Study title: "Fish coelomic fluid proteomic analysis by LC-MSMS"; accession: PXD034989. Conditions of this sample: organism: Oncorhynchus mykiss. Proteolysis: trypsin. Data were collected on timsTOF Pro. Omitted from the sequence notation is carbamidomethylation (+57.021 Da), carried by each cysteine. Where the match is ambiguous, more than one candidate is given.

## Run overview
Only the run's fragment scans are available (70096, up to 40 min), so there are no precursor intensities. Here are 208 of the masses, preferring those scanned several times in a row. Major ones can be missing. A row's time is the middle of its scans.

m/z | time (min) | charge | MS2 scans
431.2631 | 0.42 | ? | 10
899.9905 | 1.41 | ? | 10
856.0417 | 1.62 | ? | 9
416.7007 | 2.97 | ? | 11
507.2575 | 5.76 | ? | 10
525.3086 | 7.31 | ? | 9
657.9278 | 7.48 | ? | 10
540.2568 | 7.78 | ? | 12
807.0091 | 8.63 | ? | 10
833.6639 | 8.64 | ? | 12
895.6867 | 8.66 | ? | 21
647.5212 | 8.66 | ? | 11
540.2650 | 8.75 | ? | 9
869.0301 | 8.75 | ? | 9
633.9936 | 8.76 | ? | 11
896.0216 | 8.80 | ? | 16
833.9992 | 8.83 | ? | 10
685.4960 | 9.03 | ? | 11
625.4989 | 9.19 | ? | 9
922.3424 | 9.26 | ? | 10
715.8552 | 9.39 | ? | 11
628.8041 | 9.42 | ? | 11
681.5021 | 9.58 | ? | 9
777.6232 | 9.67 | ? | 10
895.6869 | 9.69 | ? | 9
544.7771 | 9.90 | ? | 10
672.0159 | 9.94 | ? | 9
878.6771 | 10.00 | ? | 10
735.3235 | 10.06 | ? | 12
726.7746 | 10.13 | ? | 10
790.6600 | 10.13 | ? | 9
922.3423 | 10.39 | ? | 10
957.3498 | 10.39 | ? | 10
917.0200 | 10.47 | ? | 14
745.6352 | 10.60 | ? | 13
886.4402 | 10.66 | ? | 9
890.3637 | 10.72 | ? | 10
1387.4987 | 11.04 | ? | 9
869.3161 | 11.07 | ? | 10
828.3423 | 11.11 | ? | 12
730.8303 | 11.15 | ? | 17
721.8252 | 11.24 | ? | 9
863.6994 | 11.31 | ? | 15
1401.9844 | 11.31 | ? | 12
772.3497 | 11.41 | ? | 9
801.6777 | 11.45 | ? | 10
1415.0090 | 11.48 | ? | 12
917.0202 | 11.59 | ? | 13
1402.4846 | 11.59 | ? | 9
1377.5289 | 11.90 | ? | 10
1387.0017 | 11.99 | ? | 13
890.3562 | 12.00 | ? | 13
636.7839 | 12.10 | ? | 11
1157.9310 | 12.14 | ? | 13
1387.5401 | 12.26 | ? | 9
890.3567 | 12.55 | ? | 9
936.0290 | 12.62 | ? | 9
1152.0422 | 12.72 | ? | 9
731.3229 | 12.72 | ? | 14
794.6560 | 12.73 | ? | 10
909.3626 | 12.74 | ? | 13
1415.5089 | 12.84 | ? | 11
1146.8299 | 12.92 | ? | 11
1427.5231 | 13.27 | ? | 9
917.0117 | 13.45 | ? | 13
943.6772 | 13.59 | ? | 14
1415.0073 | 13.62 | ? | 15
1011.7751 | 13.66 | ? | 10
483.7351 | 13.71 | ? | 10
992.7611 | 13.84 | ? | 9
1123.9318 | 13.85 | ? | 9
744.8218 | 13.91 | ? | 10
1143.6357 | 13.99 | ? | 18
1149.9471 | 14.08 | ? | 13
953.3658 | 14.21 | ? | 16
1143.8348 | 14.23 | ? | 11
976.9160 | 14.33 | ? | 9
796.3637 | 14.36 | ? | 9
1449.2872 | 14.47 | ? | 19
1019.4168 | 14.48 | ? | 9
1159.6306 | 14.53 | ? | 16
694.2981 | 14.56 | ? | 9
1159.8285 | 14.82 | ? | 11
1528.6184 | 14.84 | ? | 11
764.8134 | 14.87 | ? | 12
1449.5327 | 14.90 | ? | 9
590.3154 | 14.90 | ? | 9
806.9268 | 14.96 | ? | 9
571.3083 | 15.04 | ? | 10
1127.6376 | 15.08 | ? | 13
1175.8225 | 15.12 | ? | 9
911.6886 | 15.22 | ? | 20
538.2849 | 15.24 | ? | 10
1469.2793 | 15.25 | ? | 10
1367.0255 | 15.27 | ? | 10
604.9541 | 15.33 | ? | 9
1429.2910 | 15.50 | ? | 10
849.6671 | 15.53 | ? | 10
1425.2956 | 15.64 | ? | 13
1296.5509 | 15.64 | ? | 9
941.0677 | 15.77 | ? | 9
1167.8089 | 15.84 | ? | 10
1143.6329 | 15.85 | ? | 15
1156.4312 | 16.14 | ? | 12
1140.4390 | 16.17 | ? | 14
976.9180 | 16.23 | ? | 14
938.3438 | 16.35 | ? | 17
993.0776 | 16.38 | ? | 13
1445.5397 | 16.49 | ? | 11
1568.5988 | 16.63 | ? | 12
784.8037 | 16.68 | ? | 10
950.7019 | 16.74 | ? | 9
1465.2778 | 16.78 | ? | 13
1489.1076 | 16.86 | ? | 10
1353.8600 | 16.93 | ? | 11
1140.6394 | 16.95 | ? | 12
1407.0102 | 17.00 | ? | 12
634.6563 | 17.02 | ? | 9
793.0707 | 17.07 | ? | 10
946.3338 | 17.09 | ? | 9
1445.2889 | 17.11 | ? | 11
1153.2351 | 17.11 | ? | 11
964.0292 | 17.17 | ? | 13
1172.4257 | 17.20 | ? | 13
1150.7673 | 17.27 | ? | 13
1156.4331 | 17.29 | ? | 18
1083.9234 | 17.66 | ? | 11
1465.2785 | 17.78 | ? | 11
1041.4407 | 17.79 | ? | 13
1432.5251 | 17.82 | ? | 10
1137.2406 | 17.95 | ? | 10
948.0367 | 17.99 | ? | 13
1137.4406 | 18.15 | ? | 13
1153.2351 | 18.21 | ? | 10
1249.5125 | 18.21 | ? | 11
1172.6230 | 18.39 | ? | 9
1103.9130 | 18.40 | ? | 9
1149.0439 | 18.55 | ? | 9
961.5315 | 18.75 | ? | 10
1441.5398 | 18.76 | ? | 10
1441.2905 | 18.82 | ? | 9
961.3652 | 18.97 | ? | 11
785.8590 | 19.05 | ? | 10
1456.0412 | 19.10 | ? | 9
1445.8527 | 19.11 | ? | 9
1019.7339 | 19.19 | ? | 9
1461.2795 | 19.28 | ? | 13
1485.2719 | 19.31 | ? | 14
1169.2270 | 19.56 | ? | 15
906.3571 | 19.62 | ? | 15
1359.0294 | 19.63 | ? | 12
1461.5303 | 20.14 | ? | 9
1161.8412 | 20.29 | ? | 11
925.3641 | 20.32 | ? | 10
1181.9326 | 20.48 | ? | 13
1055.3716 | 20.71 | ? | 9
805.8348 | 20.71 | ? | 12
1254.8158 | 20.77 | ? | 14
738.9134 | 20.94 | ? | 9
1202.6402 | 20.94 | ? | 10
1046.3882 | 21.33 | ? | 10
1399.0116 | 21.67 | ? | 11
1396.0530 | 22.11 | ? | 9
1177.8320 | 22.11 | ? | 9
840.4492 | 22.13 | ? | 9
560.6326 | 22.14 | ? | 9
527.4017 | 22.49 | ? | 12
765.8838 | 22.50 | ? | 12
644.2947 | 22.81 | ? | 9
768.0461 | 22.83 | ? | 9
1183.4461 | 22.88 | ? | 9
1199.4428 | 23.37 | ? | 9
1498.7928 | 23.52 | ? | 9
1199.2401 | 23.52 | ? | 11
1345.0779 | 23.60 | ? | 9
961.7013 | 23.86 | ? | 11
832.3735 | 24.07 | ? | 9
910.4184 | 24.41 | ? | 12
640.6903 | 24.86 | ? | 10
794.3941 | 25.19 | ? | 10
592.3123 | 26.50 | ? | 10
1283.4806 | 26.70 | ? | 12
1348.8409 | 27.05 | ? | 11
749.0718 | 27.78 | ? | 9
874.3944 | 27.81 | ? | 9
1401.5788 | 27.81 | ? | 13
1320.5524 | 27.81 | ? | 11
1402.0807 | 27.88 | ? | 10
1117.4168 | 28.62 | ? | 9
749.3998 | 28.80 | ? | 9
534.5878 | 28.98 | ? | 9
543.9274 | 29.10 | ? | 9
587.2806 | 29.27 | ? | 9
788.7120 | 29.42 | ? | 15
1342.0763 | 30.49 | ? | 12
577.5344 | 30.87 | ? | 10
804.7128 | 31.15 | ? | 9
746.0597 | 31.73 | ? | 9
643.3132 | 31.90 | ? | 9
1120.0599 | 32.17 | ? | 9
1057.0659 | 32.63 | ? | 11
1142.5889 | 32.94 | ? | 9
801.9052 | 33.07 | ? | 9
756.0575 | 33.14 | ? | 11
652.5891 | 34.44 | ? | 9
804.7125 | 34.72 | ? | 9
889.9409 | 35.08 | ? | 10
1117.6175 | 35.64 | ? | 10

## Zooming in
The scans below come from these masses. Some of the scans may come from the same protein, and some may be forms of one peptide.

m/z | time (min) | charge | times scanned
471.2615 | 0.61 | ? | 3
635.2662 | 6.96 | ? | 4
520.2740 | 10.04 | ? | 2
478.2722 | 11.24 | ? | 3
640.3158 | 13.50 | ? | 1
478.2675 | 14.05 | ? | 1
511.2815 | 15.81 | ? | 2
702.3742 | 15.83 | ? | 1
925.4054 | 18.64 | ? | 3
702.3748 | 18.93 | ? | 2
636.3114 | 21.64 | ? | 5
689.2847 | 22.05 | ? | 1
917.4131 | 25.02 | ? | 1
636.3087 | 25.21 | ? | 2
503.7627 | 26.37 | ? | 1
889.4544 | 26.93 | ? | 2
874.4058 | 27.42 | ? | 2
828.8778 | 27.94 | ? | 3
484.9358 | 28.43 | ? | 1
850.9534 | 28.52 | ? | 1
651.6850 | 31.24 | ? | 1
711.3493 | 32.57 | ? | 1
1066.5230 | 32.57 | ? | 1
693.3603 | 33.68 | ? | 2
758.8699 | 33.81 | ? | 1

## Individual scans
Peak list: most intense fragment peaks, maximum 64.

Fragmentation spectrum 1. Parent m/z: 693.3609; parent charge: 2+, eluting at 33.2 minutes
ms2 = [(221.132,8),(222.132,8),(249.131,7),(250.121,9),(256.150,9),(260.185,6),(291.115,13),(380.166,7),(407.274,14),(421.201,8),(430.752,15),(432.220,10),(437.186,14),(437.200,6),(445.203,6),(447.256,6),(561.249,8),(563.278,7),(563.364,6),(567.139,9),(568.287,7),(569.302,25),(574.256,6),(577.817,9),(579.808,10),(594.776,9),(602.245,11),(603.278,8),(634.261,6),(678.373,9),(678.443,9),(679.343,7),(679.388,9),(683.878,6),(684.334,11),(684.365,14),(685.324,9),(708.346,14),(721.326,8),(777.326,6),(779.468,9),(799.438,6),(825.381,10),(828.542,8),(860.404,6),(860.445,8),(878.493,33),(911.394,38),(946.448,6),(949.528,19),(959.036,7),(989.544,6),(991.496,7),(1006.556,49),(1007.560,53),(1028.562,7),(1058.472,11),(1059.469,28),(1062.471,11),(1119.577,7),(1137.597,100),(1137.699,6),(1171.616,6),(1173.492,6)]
Annotation: 563.364 [y5+] | 678.373 [y6+] | 878.493 [y8+] | 949.528 [y9+] | 1006.556 [y10+] | 1137.597 [y11+] | 569.302 [y11++] | 380.166 [b3+] | 437.186 [b4+] | 708.346 [b7+] | 430.752 [y8-H2O++] | 989.544 [y10-NH3+] | 1119.577 [y11-H2O+] | 221.132 [a2+] | 684.365 [precursor-H2O++] | 1007.560 [y10+ 13C]
Sequences that fit:
- TFMGATVDGVFLK, firm

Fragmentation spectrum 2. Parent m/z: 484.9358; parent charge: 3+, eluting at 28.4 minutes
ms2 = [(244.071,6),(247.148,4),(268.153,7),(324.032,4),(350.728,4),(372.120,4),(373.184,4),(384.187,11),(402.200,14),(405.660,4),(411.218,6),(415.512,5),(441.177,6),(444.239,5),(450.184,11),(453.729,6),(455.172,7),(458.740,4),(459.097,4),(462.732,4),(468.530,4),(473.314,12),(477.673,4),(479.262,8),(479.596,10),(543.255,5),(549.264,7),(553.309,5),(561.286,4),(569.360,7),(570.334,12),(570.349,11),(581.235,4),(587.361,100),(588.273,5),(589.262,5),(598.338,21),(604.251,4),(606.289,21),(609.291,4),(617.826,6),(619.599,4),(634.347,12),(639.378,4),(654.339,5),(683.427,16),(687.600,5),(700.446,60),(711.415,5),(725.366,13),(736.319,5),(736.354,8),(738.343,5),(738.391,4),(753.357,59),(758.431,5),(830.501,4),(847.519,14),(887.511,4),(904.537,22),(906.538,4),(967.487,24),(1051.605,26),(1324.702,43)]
Annotation: 473.314 [y4+] | 587.361 [y5+] | 700.446 [y6+] | 350.728 [y6++] | 847.519 [y7+] | 904.537 [y8+] | 1051.605 [y9+] | 634.347 [y11++] | 1324.702 [y12+] | 402.200 [b4+] | 549.264 [b5+] | 606.289 [b6+] | 753.357 [b7+] | 570.334 [y5-NH3+] | 683.427 [y6-NH3+] | 830.501 [y7-NH3+] | 887.511 [y8-NH3+] | 654.339 [y12-NH3++] | 384.187 [b4-H2O+] | 588.273 [b6-H2O+] | 589.262 [b6-NH3+] | 736.319 [b7-NH3+] | 725.366 [a7+] | 479.262 [precursor-NH3+++] | 479.596 [precursor-NH3+++ 13C]
Sequences that fit:
- KGTDFGFLNLRGK, firm

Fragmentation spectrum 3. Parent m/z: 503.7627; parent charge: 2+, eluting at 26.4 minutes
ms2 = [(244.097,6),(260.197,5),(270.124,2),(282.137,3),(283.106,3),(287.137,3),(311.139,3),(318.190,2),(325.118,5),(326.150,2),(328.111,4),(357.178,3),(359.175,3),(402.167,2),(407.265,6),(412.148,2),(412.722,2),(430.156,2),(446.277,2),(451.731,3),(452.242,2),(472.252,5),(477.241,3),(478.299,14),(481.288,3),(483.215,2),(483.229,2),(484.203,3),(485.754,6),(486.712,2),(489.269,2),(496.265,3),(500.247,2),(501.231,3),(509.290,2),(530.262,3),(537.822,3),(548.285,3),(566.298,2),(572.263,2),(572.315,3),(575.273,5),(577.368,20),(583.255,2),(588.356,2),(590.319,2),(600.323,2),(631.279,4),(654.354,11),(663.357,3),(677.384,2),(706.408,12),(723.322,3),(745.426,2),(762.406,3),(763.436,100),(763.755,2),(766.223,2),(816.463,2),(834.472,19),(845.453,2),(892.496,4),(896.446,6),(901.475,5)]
Annotation: 260.197 [y2+] | 407.265 [y3+] | 478.299 [y4+] | 577.368 [y5+] | 706.408 [y6+] | 763.436 [y7+] | 834.472 [y8+] | 244.097 [b3+] | 430.156 [b5+] | 745.426 [y7-H2O+] | 816.463 [y8-H2O+] | 283.106 [b4-H2O+] | 412.148 [b5-H2O+] | 357.178 [internal AGEV]
Sequences that fit:
- DGAGEVAFIK, firm

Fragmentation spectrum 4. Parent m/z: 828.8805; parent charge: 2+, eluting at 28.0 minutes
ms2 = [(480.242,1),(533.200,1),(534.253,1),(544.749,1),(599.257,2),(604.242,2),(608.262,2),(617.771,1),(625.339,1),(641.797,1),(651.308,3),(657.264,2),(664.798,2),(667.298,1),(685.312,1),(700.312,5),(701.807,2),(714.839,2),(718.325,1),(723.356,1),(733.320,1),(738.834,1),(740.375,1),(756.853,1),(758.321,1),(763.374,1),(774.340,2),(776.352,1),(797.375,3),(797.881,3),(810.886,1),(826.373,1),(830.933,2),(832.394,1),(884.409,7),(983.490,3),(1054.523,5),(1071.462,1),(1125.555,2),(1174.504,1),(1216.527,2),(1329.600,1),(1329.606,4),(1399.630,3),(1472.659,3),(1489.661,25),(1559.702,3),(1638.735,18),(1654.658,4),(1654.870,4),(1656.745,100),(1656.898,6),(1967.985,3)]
Annotation: 884.409 [y7+] | 983.490 [y8+] | 1054.523 [y9+] | 1125.555 [y10+] | 685.312 [y12-NH3++] | 657.264 [b7-NH3+]
Sequences that fit:
- NGVNM[+15.9949]AAVYEYANPK, good

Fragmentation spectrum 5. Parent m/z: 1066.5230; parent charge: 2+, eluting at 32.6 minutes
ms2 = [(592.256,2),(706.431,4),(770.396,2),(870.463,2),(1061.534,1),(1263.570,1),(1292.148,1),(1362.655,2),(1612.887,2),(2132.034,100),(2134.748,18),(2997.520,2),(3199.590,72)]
Annotation: 770.396 [y7+] | 592.256 [b5+] | 1263.570 [b11+] | 1362.655 [b12+] | 2132.034 [precursor+]
Sequences that fit:
- TFDDIIDESQVVGVCGLHK, tentative

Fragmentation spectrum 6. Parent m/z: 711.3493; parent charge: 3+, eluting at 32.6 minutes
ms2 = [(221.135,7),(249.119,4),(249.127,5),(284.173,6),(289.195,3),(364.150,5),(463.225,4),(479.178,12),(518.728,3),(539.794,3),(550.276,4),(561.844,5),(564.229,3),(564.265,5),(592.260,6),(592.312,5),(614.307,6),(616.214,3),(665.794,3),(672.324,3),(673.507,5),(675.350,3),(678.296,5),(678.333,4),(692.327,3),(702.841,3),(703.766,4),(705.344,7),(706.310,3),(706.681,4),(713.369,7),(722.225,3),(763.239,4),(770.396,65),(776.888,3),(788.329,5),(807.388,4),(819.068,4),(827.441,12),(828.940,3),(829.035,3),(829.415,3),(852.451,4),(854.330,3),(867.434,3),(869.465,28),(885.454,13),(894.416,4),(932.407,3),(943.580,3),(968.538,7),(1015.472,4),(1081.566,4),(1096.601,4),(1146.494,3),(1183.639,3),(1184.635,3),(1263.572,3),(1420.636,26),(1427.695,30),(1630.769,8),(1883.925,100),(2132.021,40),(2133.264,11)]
Annotation: 284.173 [y2+] | 614.307 [y5+] | 713.369 [y6+] | 770.396 [y7+] | 869.465 [y8+] | 968.538 [y9+] | 1096.601 [y10+] | 1183.639 [y11+] | 592.312 [y11++] | 1427.695 [y13+] | 827.441 [y15++] | 1883.925 [y17+] | 249.127 [b2+] | 364.150 [b3+] | 479.178 [b4+] | 592.260 [b5+] | 705.344 [b6+] | 1263.572 [b11+] | 852.451 [y8-NH3+] | 1146.494 [b10-H2O+] | 564.265 [a5+] | 2132.021 [precursor+] | 1184.635 [y11+ 13C]
Sequences that fit:
- TFDDIIDESQVVGVCGLHK, firm

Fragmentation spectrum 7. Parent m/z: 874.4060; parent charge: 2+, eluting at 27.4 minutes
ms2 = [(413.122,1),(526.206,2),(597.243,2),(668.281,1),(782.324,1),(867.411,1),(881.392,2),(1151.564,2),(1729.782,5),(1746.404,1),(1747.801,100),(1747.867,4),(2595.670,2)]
Annotation: 867.411 [y7+] | 1151.564 [y10+] | 413.122 [b3+] | 526.206 [b4+] | 597.243 [b5+] | 668.281 [b6+] | 782.324 [b7+] | 881.392 [b8+] | 1747.801 [precursor+]
Sequences that fit:
- CHDLAANVAQFSCVR, good

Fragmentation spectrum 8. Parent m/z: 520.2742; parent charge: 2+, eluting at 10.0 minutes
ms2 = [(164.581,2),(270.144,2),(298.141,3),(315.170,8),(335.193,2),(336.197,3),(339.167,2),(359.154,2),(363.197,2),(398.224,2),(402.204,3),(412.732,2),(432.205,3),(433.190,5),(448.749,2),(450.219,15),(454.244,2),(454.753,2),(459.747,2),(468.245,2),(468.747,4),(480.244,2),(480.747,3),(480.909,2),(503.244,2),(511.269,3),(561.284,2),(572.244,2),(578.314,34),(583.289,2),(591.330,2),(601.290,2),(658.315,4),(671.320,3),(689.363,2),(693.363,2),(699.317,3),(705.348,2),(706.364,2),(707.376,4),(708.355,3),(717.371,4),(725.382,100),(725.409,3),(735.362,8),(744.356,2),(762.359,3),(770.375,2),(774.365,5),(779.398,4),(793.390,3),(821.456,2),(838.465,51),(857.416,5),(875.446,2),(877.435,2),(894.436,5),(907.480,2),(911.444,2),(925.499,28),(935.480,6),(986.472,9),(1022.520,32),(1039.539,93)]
Annotation: 335.193 [y3+] | 450.219 [y4+] | 578.314 [y5+] | 725.382 [y6+] | 363.197 [y6++] | 838.465 [y7+] | 925.499 [y8+] | 315.170 [b3+] | 432.205 [y4-H2O+] | 433.190 [y4-NH3+] | 561.284 [y5-NH3+] | 707.376 [y6-H2O+] | 708.355 [y6-NH3+] | 907.480 [y8-H2O+] | 454.244 [y8-H2O++] | 298.141 [b3-NH3+] | 511.269 [precursor-H2O++] | 1039.539 [precursor+]
Sequences that fit:
- NSLFKDSTK, firm

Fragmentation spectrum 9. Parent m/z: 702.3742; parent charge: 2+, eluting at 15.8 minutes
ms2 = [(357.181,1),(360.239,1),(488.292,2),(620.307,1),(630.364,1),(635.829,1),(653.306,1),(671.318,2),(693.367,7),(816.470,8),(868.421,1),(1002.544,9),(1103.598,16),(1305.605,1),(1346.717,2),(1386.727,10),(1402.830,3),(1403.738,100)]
Annotation: 360.239 [y3+] | 488.292 [y4+] | 816.470 [y7+] | 1002.544 [y8+] | 1103.598 [y9+] | 1346.717 [y12+] | 693.367 [precursor-H2O++] | 1403.738 [precursor+]
Sequences that fit:
- GSGVTWNTLQGKR, firm

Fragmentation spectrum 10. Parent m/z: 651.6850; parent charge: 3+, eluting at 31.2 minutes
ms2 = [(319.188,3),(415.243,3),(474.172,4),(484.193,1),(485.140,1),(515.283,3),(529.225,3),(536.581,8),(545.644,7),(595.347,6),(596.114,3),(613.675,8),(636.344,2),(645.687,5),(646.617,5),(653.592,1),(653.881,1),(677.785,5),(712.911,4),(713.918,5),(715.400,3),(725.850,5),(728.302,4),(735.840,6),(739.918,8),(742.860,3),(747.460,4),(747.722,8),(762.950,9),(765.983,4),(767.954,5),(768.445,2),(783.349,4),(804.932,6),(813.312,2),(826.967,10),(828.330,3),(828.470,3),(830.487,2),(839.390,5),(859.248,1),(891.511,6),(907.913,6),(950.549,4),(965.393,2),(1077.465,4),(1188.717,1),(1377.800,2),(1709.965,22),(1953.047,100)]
Annotation: 515.283 [y5+] | 715.400 [y7+] | 828.470 [y8+] | 712.911 [y13++] | 826.967 [y15++] | 1709.965 [y16+] | 529.225 [b6+] | 1188.717 [y11-H2O+] | 595.347 [y11-NH3++] | 645.687 [precursor-H2O+++] | 1953.047 [precursor+]
Sequences that fit:
- DGAGEVAFIKHLTVPAAEK, good

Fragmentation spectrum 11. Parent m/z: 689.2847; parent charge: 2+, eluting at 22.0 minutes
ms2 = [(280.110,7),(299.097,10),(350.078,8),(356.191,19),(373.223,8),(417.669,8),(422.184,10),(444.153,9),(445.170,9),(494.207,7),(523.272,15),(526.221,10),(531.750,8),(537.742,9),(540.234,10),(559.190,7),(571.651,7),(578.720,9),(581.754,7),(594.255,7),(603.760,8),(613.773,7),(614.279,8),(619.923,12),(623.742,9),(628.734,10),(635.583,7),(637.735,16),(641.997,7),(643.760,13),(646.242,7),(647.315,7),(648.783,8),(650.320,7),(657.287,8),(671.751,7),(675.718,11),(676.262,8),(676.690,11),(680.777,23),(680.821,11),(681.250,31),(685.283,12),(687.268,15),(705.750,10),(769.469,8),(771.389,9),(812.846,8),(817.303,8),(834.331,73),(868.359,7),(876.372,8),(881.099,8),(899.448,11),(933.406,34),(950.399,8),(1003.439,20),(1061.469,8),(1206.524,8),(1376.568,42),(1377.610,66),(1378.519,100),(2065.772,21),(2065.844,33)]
Annotation: 540.234 [y4+] | 687.268 [y5+] | 834.331 [y6+] | 417.669 [y6++] | 933.406 [y7+] | 1061.469 [y9+] | 445.170 [b6+] | 817.303 [y6-NH3+] | 494.207 [y8-NH3++] | 594.255 [y11-H2O++] | 299.097 [b4-H2O+] | 526.221 [b7-H2O+] | 657.287 [precursor-CH4SO++] | 680.777 [precursor-NH3++]
Sequences that fit:
- GDSGGAVFM[+15.9949]DYDK, good

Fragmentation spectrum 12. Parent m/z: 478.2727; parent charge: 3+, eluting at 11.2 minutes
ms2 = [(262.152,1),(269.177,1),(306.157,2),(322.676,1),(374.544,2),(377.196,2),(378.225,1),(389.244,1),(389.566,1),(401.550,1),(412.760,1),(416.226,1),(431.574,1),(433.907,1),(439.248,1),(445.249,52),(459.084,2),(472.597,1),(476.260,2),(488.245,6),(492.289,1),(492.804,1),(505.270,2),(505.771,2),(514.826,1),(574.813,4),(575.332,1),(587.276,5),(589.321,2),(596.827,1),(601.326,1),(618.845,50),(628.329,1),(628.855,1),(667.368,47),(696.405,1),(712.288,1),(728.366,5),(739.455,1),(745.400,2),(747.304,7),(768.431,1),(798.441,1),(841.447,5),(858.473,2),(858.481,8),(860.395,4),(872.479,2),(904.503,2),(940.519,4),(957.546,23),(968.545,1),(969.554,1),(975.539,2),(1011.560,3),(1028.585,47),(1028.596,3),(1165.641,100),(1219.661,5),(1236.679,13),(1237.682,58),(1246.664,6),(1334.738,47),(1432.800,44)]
Annotation: 262.152 [y2+] | 488.245 [y4+] | 322.676 [y5++] | 745.400 [y6+] | 858.481 [y7+] | 957.546 [y8+] | 1028.585 [y9+] | 1165.641 [y10+] | 1236.679 [y11+] | 618.845 [y11++] | 667.368 [y12++] | 445.249 [y12+++] | 476.260 [b5+] | 575.332 [b6+] | 728.366 [y6-NH3+] | 841.447 [y7-NH3+] | 940.519 [y8-NH3+] | 1011.560 [y9-NH3+] | 574.813 [y10-NH3++] | 1219.661 [y11-NH3+] | 472.597 [precursor-NH3+++] | 1432.800 [precursor+] | 306.157 [internal PAH]
Sequences that fit:
- VPAHAVITRPESR, firm

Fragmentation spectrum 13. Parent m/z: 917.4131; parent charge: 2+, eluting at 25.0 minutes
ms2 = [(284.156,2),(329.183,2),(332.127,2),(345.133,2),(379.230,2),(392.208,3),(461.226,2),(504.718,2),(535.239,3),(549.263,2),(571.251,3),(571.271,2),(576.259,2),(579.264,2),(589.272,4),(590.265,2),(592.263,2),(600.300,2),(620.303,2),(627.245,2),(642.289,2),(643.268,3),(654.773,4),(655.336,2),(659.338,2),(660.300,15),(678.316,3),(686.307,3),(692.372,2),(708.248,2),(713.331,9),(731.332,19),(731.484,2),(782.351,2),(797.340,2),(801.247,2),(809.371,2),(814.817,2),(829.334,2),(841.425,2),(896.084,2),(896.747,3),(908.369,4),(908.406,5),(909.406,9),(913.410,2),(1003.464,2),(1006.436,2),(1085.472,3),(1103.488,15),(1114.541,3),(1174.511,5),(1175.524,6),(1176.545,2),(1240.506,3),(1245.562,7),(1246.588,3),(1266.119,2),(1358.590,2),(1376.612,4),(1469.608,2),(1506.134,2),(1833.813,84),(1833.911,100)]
Annotation: 576.259 [y5+] | 1006.436 [y9+] | 1103.488 [y10+] | 1174.511 [y11+] | 1245.562 [y12+] | 1376.612 [y13+] | 809.371 [y15++] | 589.272 [b5+] | 660.300 [b6+] | 731.332 [b7+] | 1085.472 [y10-H2O+] | 1358.590 [y13-H2O+] | 571.251 [b5-H2O+] | 642.289 [b6-H2O+] | 643.268 [b6-NH3+] | 713.331 [b7-H2O+] | 908.406 [precursor-H2O++] | 1833.813 [precursor+] | 329.183 [internal SLQ] | 1175.524 [y11+ 13C]
Sequences that fit:
- ESLQMAAPVDDTDQEGK, good

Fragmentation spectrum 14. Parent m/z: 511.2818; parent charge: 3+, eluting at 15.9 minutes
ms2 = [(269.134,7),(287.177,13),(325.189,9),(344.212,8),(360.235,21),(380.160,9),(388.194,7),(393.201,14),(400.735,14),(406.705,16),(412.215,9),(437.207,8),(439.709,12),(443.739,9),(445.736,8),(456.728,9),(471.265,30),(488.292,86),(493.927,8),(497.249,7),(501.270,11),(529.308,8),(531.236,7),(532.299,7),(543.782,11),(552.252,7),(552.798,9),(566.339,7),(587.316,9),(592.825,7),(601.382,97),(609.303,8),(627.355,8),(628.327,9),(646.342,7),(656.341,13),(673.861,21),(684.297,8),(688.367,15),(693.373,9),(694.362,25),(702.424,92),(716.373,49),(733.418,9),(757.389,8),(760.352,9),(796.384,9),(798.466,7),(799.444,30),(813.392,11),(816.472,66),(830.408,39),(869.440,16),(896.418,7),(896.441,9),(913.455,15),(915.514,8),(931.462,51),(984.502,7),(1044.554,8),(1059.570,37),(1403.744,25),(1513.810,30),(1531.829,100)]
Against scan 9, the neutral mass is about 128.09 Da heavier. The peaks in common include that scan's y3+, y4+ and y7+.
Annotation: 360.235 [y3+] | 488.292 [y4+] | 601.382 [y5+] | 702.424 [y6+] | 816.472 [y7+] | 673.861 [y12++] | 1403.744 [y13+] | 716.373 [b7+] | 830.408 [b8+] | 931.462 [b9+] | 1044.554 [b10+] | 471.265 [y4-NH3+] | 798.466 [y7-H2O+] | 799.444 [y7-NH3+] | 543.782 [y9-NH3++] | 592.825 [y10-H2O++] | 693.373 [y13-H2O++] | 412.215 [b5-NH3+] | 813.392 [b8-NH3+] | 406.705 [b8-H2O++] | 913.455 [b9-H2O+] | 1531.829 [precursor+]
Sequences that fit:
- KGSGVTWNTLQGKR, firm

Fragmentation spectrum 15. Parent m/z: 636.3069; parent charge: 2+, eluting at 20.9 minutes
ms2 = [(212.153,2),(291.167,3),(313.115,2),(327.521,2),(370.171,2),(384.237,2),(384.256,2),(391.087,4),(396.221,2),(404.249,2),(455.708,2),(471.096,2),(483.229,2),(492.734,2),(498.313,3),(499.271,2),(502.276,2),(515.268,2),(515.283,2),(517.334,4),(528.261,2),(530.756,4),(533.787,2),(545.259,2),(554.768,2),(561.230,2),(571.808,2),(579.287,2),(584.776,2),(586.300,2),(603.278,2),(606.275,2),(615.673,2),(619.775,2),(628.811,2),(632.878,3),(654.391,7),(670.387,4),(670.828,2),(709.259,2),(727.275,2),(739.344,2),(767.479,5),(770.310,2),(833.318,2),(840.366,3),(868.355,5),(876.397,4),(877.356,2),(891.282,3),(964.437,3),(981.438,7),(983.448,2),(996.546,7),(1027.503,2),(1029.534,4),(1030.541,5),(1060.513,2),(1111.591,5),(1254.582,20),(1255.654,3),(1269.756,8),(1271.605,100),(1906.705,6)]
Annotation: 291.167 [y3+] | 404.249 [y4+] | 517.334 [y5+] | 654.391 [y6+] | 767.479 [y7+] | 384.237 [y7++] | 996.546 [y9+] | 1111.591 [y10+] | 391.087 [b3+] | 868.355 [b7+] | 981.438 [b8+] | 964.437 [b8-NH3+] | 840.366 [a7+] | 1271.605 [precursor+]
Sequences that fit:
- CDDNLHLLGSK, firm

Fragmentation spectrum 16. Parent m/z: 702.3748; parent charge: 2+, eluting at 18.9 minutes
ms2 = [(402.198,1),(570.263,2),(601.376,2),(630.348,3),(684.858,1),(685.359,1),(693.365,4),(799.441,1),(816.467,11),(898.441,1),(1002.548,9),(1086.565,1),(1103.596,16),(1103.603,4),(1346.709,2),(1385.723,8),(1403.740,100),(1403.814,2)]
The same precursor as scan 9, but 3 min later. Shared peaks include that scan's y7+, y8+, y9+ and y12+.
Annotation: 601.376 [y5+] | 816.467 [y7+] | 1002.548 [y8+] | 1103.596 [y9+] | 630.348 [y11++] | 1346.709 [y12+] | 402.198 [b5+] | 799.441 [y7-NH3+] | 1086.565 [y9-NH3+] | 570.263 [b6-H2O+] | 898.441 [b9-H2O+] | 693.365 [precursor-H2O++] | 1403.740 [precursor+]
Sequences that fit:
- GSGVTWNTLQGKR, firm

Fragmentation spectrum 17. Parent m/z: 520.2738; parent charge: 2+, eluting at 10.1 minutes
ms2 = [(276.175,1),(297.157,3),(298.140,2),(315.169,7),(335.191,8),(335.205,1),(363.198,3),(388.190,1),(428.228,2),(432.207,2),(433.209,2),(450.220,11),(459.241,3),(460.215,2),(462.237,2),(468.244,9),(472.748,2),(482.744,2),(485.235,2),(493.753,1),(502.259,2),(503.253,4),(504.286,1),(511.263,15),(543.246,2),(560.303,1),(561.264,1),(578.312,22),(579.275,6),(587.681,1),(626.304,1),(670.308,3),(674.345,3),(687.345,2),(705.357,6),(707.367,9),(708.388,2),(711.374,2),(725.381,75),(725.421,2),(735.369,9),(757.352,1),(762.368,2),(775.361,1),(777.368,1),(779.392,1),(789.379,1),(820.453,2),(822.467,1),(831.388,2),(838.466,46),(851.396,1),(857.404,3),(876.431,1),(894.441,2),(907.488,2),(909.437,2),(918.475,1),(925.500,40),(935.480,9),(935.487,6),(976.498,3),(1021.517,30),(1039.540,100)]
Same precursor as scan 8 and at about the same time. The peaks in common include that scan's b3+, y3+, y4+, y5+, y6+, y6++, y7+ and y8+.
Annotation: 335.191 [y3+] | 450.220 [y4+] | 578.312 [y5+] | 725.381 [y6+] | 363.198 [y6++] | 838.466 [y7+] | 925.500 [y8+] | 315.169 [b3+] | 462.237 [b4+] | 705.357 [b6+] | 432.207 [y4-H2O+] | 560.303 [y5-H2O+] | 707.367 [y6-H2O+] | 820.453 [y7-H2O+] | 907.488 [y8-H2O+] | 297.157 [b3-H2O+] | 298.140 [b3-NH3+] | 687.345 [b6-H2O+] | 775.361 [b7-NH3+] | 388.190 [b7-NH3++] | 511.263 [precursor-H2O++] | 1039.540 [precursor+]
Sequences that fit:
- NSLFKDSTK, firm

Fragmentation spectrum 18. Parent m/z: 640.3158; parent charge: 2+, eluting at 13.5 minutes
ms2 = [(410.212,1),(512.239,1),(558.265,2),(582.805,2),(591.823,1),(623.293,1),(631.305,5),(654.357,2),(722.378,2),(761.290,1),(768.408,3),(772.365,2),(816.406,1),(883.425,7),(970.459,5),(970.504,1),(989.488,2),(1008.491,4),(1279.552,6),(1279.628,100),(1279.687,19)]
Annotation: 512.239 [y4+] | 722.378 [y6+] | 582.805 [y10++] | 558.265 [b5+] | 768.408 [b7+] | 883.425 [b8+] | 970.459 [b9+] | 631.305 [precursor-H2O++] | 1279.628 [precursor+]
Sequences that fit:
- DNTRAPIDSYK, firm

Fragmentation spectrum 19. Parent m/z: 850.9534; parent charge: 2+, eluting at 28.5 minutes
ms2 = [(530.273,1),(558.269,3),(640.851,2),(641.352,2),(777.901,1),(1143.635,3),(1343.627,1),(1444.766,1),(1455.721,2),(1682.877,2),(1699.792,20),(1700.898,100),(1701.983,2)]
Annotation: 1143.635 [y12+] | 640.851 [y13++] | 558.269 [b5+] | 1455.721 [b15+] | 777.901 [b16++] | 530.273 [a5+] | 1700.898 [precursor+] | 641.352 [y13++ 13C]
Sequences that fit:
- SGIYHGGANGVTLDLVK, good

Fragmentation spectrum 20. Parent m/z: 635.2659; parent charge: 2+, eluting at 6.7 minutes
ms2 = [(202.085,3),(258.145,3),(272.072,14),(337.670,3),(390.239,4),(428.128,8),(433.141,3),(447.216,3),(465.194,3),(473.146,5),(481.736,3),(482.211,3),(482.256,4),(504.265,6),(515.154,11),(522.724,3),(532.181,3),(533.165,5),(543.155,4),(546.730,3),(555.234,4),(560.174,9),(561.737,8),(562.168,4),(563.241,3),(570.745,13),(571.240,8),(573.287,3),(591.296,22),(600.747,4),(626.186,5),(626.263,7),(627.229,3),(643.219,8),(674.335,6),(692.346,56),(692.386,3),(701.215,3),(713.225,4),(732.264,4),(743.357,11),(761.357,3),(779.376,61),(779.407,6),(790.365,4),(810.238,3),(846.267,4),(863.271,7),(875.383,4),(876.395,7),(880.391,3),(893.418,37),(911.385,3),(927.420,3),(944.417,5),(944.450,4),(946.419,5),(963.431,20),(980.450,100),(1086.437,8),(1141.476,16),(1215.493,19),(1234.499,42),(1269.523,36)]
Annotation: 504.265 [y4+] | 591.296 [y5+] | 692.346 [y6+] | 779.376 [y7+] | 893.418 [y8+] | 447.216 [y8++] | 980.450 [y9+] | 570.745 [y10++] | 258.145 [y2-H2O+] | 573.287 [y5-H2O+] | 674.335 [y6-H2O+] | 337.670 [y6-H2O++] | 876.395 [y8-NH3+] | 963.431 [y9-NH3+] | 482.211 [y9-NH3++] | 561.737 [y10-H2O++] | 272.072 [b2-H2O+] | 473.146 [b4-H2O+] | 560.174 [b5-H2O+] | 626.263 [precursor-H2O++] | 1269.523 [precursor+]
Sequences that fit:
- ECSNSTSDLEK, firm

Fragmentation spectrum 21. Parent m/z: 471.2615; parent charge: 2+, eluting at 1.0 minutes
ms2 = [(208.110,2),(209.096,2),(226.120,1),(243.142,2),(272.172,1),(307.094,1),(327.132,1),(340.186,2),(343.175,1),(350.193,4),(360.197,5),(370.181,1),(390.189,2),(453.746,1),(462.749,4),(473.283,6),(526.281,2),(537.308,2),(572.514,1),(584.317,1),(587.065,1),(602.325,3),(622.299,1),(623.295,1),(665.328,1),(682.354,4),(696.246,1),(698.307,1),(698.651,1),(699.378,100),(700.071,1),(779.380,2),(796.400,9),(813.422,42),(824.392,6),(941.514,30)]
Annotation: 360.197 [y3+] | 473.283 [y4+] | 602.325 [y5+] | 699.378 [y6+] | 350.193 [y6++] | 813.422 [y7+] | 243.142 [b2+] | 343.175 [y3-NH3+] | 584.317 [y5-H2O+] | 682.354 [y6-NH3+] | 796.400 [y7-NH3+] | 226.120 [b2-NH3+] | 462.749 [precursor-NH3++] | 941.514 [precursor+] | 340.186 [internal PEL]
Sequences that fit:
- KNPELANR, firm

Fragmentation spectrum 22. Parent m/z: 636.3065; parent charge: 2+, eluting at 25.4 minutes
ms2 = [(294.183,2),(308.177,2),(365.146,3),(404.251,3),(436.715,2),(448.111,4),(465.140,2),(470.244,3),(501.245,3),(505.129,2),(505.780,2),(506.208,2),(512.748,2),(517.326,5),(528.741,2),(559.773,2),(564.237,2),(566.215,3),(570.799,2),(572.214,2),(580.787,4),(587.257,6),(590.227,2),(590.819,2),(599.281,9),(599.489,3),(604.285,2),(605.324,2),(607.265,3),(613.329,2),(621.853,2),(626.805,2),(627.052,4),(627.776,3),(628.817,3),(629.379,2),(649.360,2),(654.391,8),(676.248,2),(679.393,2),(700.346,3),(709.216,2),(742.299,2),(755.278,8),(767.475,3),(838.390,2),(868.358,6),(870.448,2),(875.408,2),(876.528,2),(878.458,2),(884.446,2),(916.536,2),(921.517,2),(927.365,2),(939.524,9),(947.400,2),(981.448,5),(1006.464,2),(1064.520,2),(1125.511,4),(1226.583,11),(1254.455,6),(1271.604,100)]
The same precursor as scan 15, but 5 min later. Shared peaks include scan 15's b7+, b8+, y4+, y5+, y6+ and y7+.
Annotation: 404.251 [y4+] | 517.326 [y5+] | 654.391 [y6+] | 767.475 [y7+] | 505.129 [b4+] | 755.278 [b6+] | 868.358 [b7+] | 981.448 [b8+] | 1125.511 [b10+] | 1271.604 [precursor+]
Sequences that fit:
- CDDNLHLLGSK, good

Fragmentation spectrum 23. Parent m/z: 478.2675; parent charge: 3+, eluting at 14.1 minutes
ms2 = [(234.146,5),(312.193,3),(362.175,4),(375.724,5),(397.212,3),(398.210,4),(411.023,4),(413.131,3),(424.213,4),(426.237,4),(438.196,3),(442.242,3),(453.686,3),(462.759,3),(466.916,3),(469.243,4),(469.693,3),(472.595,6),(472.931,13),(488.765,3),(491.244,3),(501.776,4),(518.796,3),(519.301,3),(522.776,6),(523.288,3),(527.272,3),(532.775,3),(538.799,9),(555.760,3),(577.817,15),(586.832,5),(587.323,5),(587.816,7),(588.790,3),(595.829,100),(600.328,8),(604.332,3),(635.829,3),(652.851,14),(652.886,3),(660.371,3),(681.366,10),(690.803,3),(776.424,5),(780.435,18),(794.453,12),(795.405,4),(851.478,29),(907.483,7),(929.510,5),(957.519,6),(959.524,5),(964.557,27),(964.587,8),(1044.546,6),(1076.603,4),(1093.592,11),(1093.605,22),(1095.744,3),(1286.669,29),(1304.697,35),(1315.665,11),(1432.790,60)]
Against scan 21, this peptide measures about 491.27 Da heavier. Moved by the same mass, divided by the ion's charge: that scan's y3+ to 851.478 (y7+ here), y4+ to 964.557 (y8+ here), y5+ to 1093.605 (y9+ here), y6++ to 595.829 (y10++ here), y7+ to 1304.697 (y11+ here).
Annotation: 234.146 [y2+] | 397.212 [y3+] | 780.435 [y6+] | 851.478 [y7+] | 426.237 [y7++] | 964.557 [y8+] | 1093.605 [y9+] | 595.829 [y10++] | 1304.697 [y11+] | 652.851 [y11++] | 469.243 [b4+] | 518.796 [b9++] | 600.328 [b10++] | 1286.669 [b11+] | 538.799 [y9-NH3++] | 586.832 [y10-H2O++] | 587.323 [y10-NH3++] | 472.595 [precursor-NH3+++] | 1432.790 [precursor+] | 681.366 [internal PELANR] | 519.301 [b9++ 13C]
Sequences that fit:
- KNPELANRIYSK, firm

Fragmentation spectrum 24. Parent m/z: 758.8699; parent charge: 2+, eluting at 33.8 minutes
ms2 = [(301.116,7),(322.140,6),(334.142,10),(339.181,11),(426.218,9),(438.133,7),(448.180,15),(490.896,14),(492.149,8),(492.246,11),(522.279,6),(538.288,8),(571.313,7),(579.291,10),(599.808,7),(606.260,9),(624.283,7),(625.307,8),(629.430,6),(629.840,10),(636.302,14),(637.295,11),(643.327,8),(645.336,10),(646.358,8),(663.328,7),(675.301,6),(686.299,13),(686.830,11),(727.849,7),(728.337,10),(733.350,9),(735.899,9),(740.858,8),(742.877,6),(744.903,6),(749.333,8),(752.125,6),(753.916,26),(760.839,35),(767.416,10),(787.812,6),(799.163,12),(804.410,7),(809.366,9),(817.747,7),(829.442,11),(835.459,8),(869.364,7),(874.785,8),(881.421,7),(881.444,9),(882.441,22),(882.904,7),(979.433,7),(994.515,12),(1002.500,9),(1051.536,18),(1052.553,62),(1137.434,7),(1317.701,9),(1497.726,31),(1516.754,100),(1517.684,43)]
Annotation: 538.288 [y4+] | 881.444 [y7+] | 994.515 [y8+] | 1051.536 [y9+] | 599.808 [y10++] | 643.327 [y11++] | 686.830 [y12++] | 636.302 [b7+] | 979.433 [b10+] | 301.116 [b4-H2O+] | 448.180 [b5-H2O+]
Sequences that fit:
- SGSSFGIDDILSYR, good

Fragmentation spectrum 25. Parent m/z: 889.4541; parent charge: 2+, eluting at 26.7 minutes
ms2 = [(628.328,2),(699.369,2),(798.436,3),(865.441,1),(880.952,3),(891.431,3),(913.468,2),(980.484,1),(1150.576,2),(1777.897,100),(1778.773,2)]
Annotation: 865.441 [y9+] | 980.484 [y10+] | 1150.576 [y12+] | 628.328 [b6+] | 699.369 [b7+] | 798.436 [b8+] | 913.468 [b9+] | 880.952 [precursor-NH3++] | 1777.897 [precursor+]
Sequences that fit:
- KEADAIAVDGGEVFTAGK, tentative

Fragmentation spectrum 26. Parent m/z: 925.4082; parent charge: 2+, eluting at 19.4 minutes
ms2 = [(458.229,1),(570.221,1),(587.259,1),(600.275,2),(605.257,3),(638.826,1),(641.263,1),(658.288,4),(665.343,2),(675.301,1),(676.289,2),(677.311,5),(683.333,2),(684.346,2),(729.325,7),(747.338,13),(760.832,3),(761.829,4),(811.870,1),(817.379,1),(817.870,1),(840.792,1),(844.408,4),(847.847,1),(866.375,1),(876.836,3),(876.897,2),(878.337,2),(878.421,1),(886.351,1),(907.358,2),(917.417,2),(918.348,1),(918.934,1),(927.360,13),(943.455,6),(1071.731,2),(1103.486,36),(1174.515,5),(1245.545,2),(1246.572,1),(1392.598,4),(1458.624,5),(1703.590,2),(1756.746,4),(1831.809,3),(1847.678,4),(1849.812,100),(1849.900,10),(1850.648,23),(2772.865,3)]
Compared with scan 13, this peptide measures about 15.99 Da heavier. Shared peaks include that scan's y10+, y11+ and y12+. Moved by the same mass, divided by the ion's charge: that scan's b5+ to 605.257, b6+ to 676.289, b7+ to 747.338, y13+ to 1392.598, y15++ to 817.379.
Annotation: 677.311 [y6+] | 907.358 [y8+] | 1103.486 [y10+] | 1174.515 [y11+] | 1245.545 [y12+] | 1392.598 [y13+] | 760.832 [y14++] | 817.379 [y15++] | 458.229 [b4+] | 605.257 [b5+] | 676.289 [b6+] | 747.338 [b7+] | 943.455 [b9+] | 587.259 [b5-H2O+] | 658.288 [b6-H2O+] | 683.333 [b7-CH4SO+] | 729.325 [b7-H2O+] | 1849.812 [precursor+]
Sequences that fit:
- ESLQM[+15.9949]AAPVDDTDQEGK, firm

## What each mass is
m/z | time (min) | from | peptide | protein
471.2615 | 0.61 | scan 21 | KNPELANR | Serotransferrin (Q9PT13)
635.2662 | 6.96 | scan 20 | ECSNSTSDLEK | Serotransferrin (Q9PT13)
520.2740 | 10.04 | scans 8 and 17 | NSLFKDSTK | Serotransferrin (Q9PT13)
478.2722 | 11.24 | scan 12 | VPAHAVITRPESR | Serotransferrin (Q9PT13)
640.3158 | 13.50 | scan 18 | DNTRAPIDSYK | Serotransferrin (Q9PT13)
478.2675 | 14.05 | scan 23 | KNPELANRIYSK | Serotransferrin (Q9PT13)
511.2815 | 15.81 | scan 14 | KGSGVTWNTLQGKR | Serotransferrin (Q9PT13)
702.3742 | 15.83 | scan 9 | GSGVTWNTLQGKR | Serotransferrin (Q9PT13)
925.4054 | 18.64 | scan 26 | ESLQM[+15.9949]AAPVDDTDQEGK | C3/C5 convertase (A0A060WFW3)
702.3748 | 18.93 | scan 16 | GSGVTWNTLQGKR | Serotransferrin (Q9PT13)
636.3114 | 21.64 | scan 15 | CDDNLHLLGSK | C3/C5 convertase (A0A060WFW3)
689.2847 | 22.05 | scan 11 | GDSGGAVFM[+15.9949]DYDK | C3/C5 convertase (A0A060WFW3)
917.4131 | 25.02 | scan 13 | ESLQMAAPVDDTDQEGK | C3/C5 convertase (A0A060WFW3)
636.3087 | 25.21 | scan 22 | CDDNLHLLGSK | C3/C5 convertase (A0A060WFW3)
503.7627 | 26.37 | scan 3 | DGAGEVAFIK | Serotransferrin (Q9PT13)
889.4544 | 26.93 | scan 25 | KEADAIAVDGGEVFTAGK (uncertain) | Serotransferrin (Q9PT13), if the peptide is right
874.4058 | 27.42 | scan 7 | CHDLAANVAQFSCVR | Serotransferrin (Q9PT13)
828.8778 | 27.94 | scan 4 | NGVNM[+15.9949]AAVYEYANPK | a variant or close relative of CBLNL
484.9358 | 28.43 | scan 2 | KGTDFGFLNLRGK | Serotransferrin (Q9PT13)
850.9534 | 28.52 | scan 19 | SGIYHGGANGVTLDLVK | CBLNL
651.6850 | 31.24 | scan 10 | DGAGEVAFIKHLTVPAAEK | Serotransferrin (Q9PT13)
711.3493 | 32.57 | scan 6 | TFDDIIDESQVVGVCGLHK | C3/C5 convertase (A0A060WFW3)
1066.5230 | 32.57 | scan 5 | TFDDIIDESQVVGVCGLHK (uncertain) | C3/C5 convertase (A0A060WFW3), if the peptide is right
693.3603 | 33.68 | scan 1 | TFMGATVDGVFLK | Carboxylic ester hydrolase (A0A8C7VL57)
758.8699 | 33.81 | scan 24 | SGSSFGIDDILSYR | C3/C5 convertase (A0A060WFW3)

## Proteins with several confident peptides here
- Scans 2, 3, 7, 8, 9, 10, 12, 14, 16, 17, 18, 20, 21 and 23: 12 peptides of Serotransferrin (Q9PT13, Oncorhynchus mykiss). These scans cover residues 38-52, 112-124, 210-228, 237-247, 263-274, 436-449, 589-601, 634-642 and 670-680 of its 691 residues. Scan 25 may belong here too.
- Scans 4 and 19: 2 peptides of Precerebellin-like protein (CBLNL, Q9PT14, Oncorhynchus mykiss) or of its close relatives.
- Scans 6, 11, 13, 15, 22, 24 and 26: 5 peptides of C3/C5 convertase (GSONMT00069191001, A0A060WFW3, Oncorhynchus mykiss). These scans cover residues 172-196, 235-251, 456-474 and 696-708 of its 773 residues. Scan 5 may belong here too.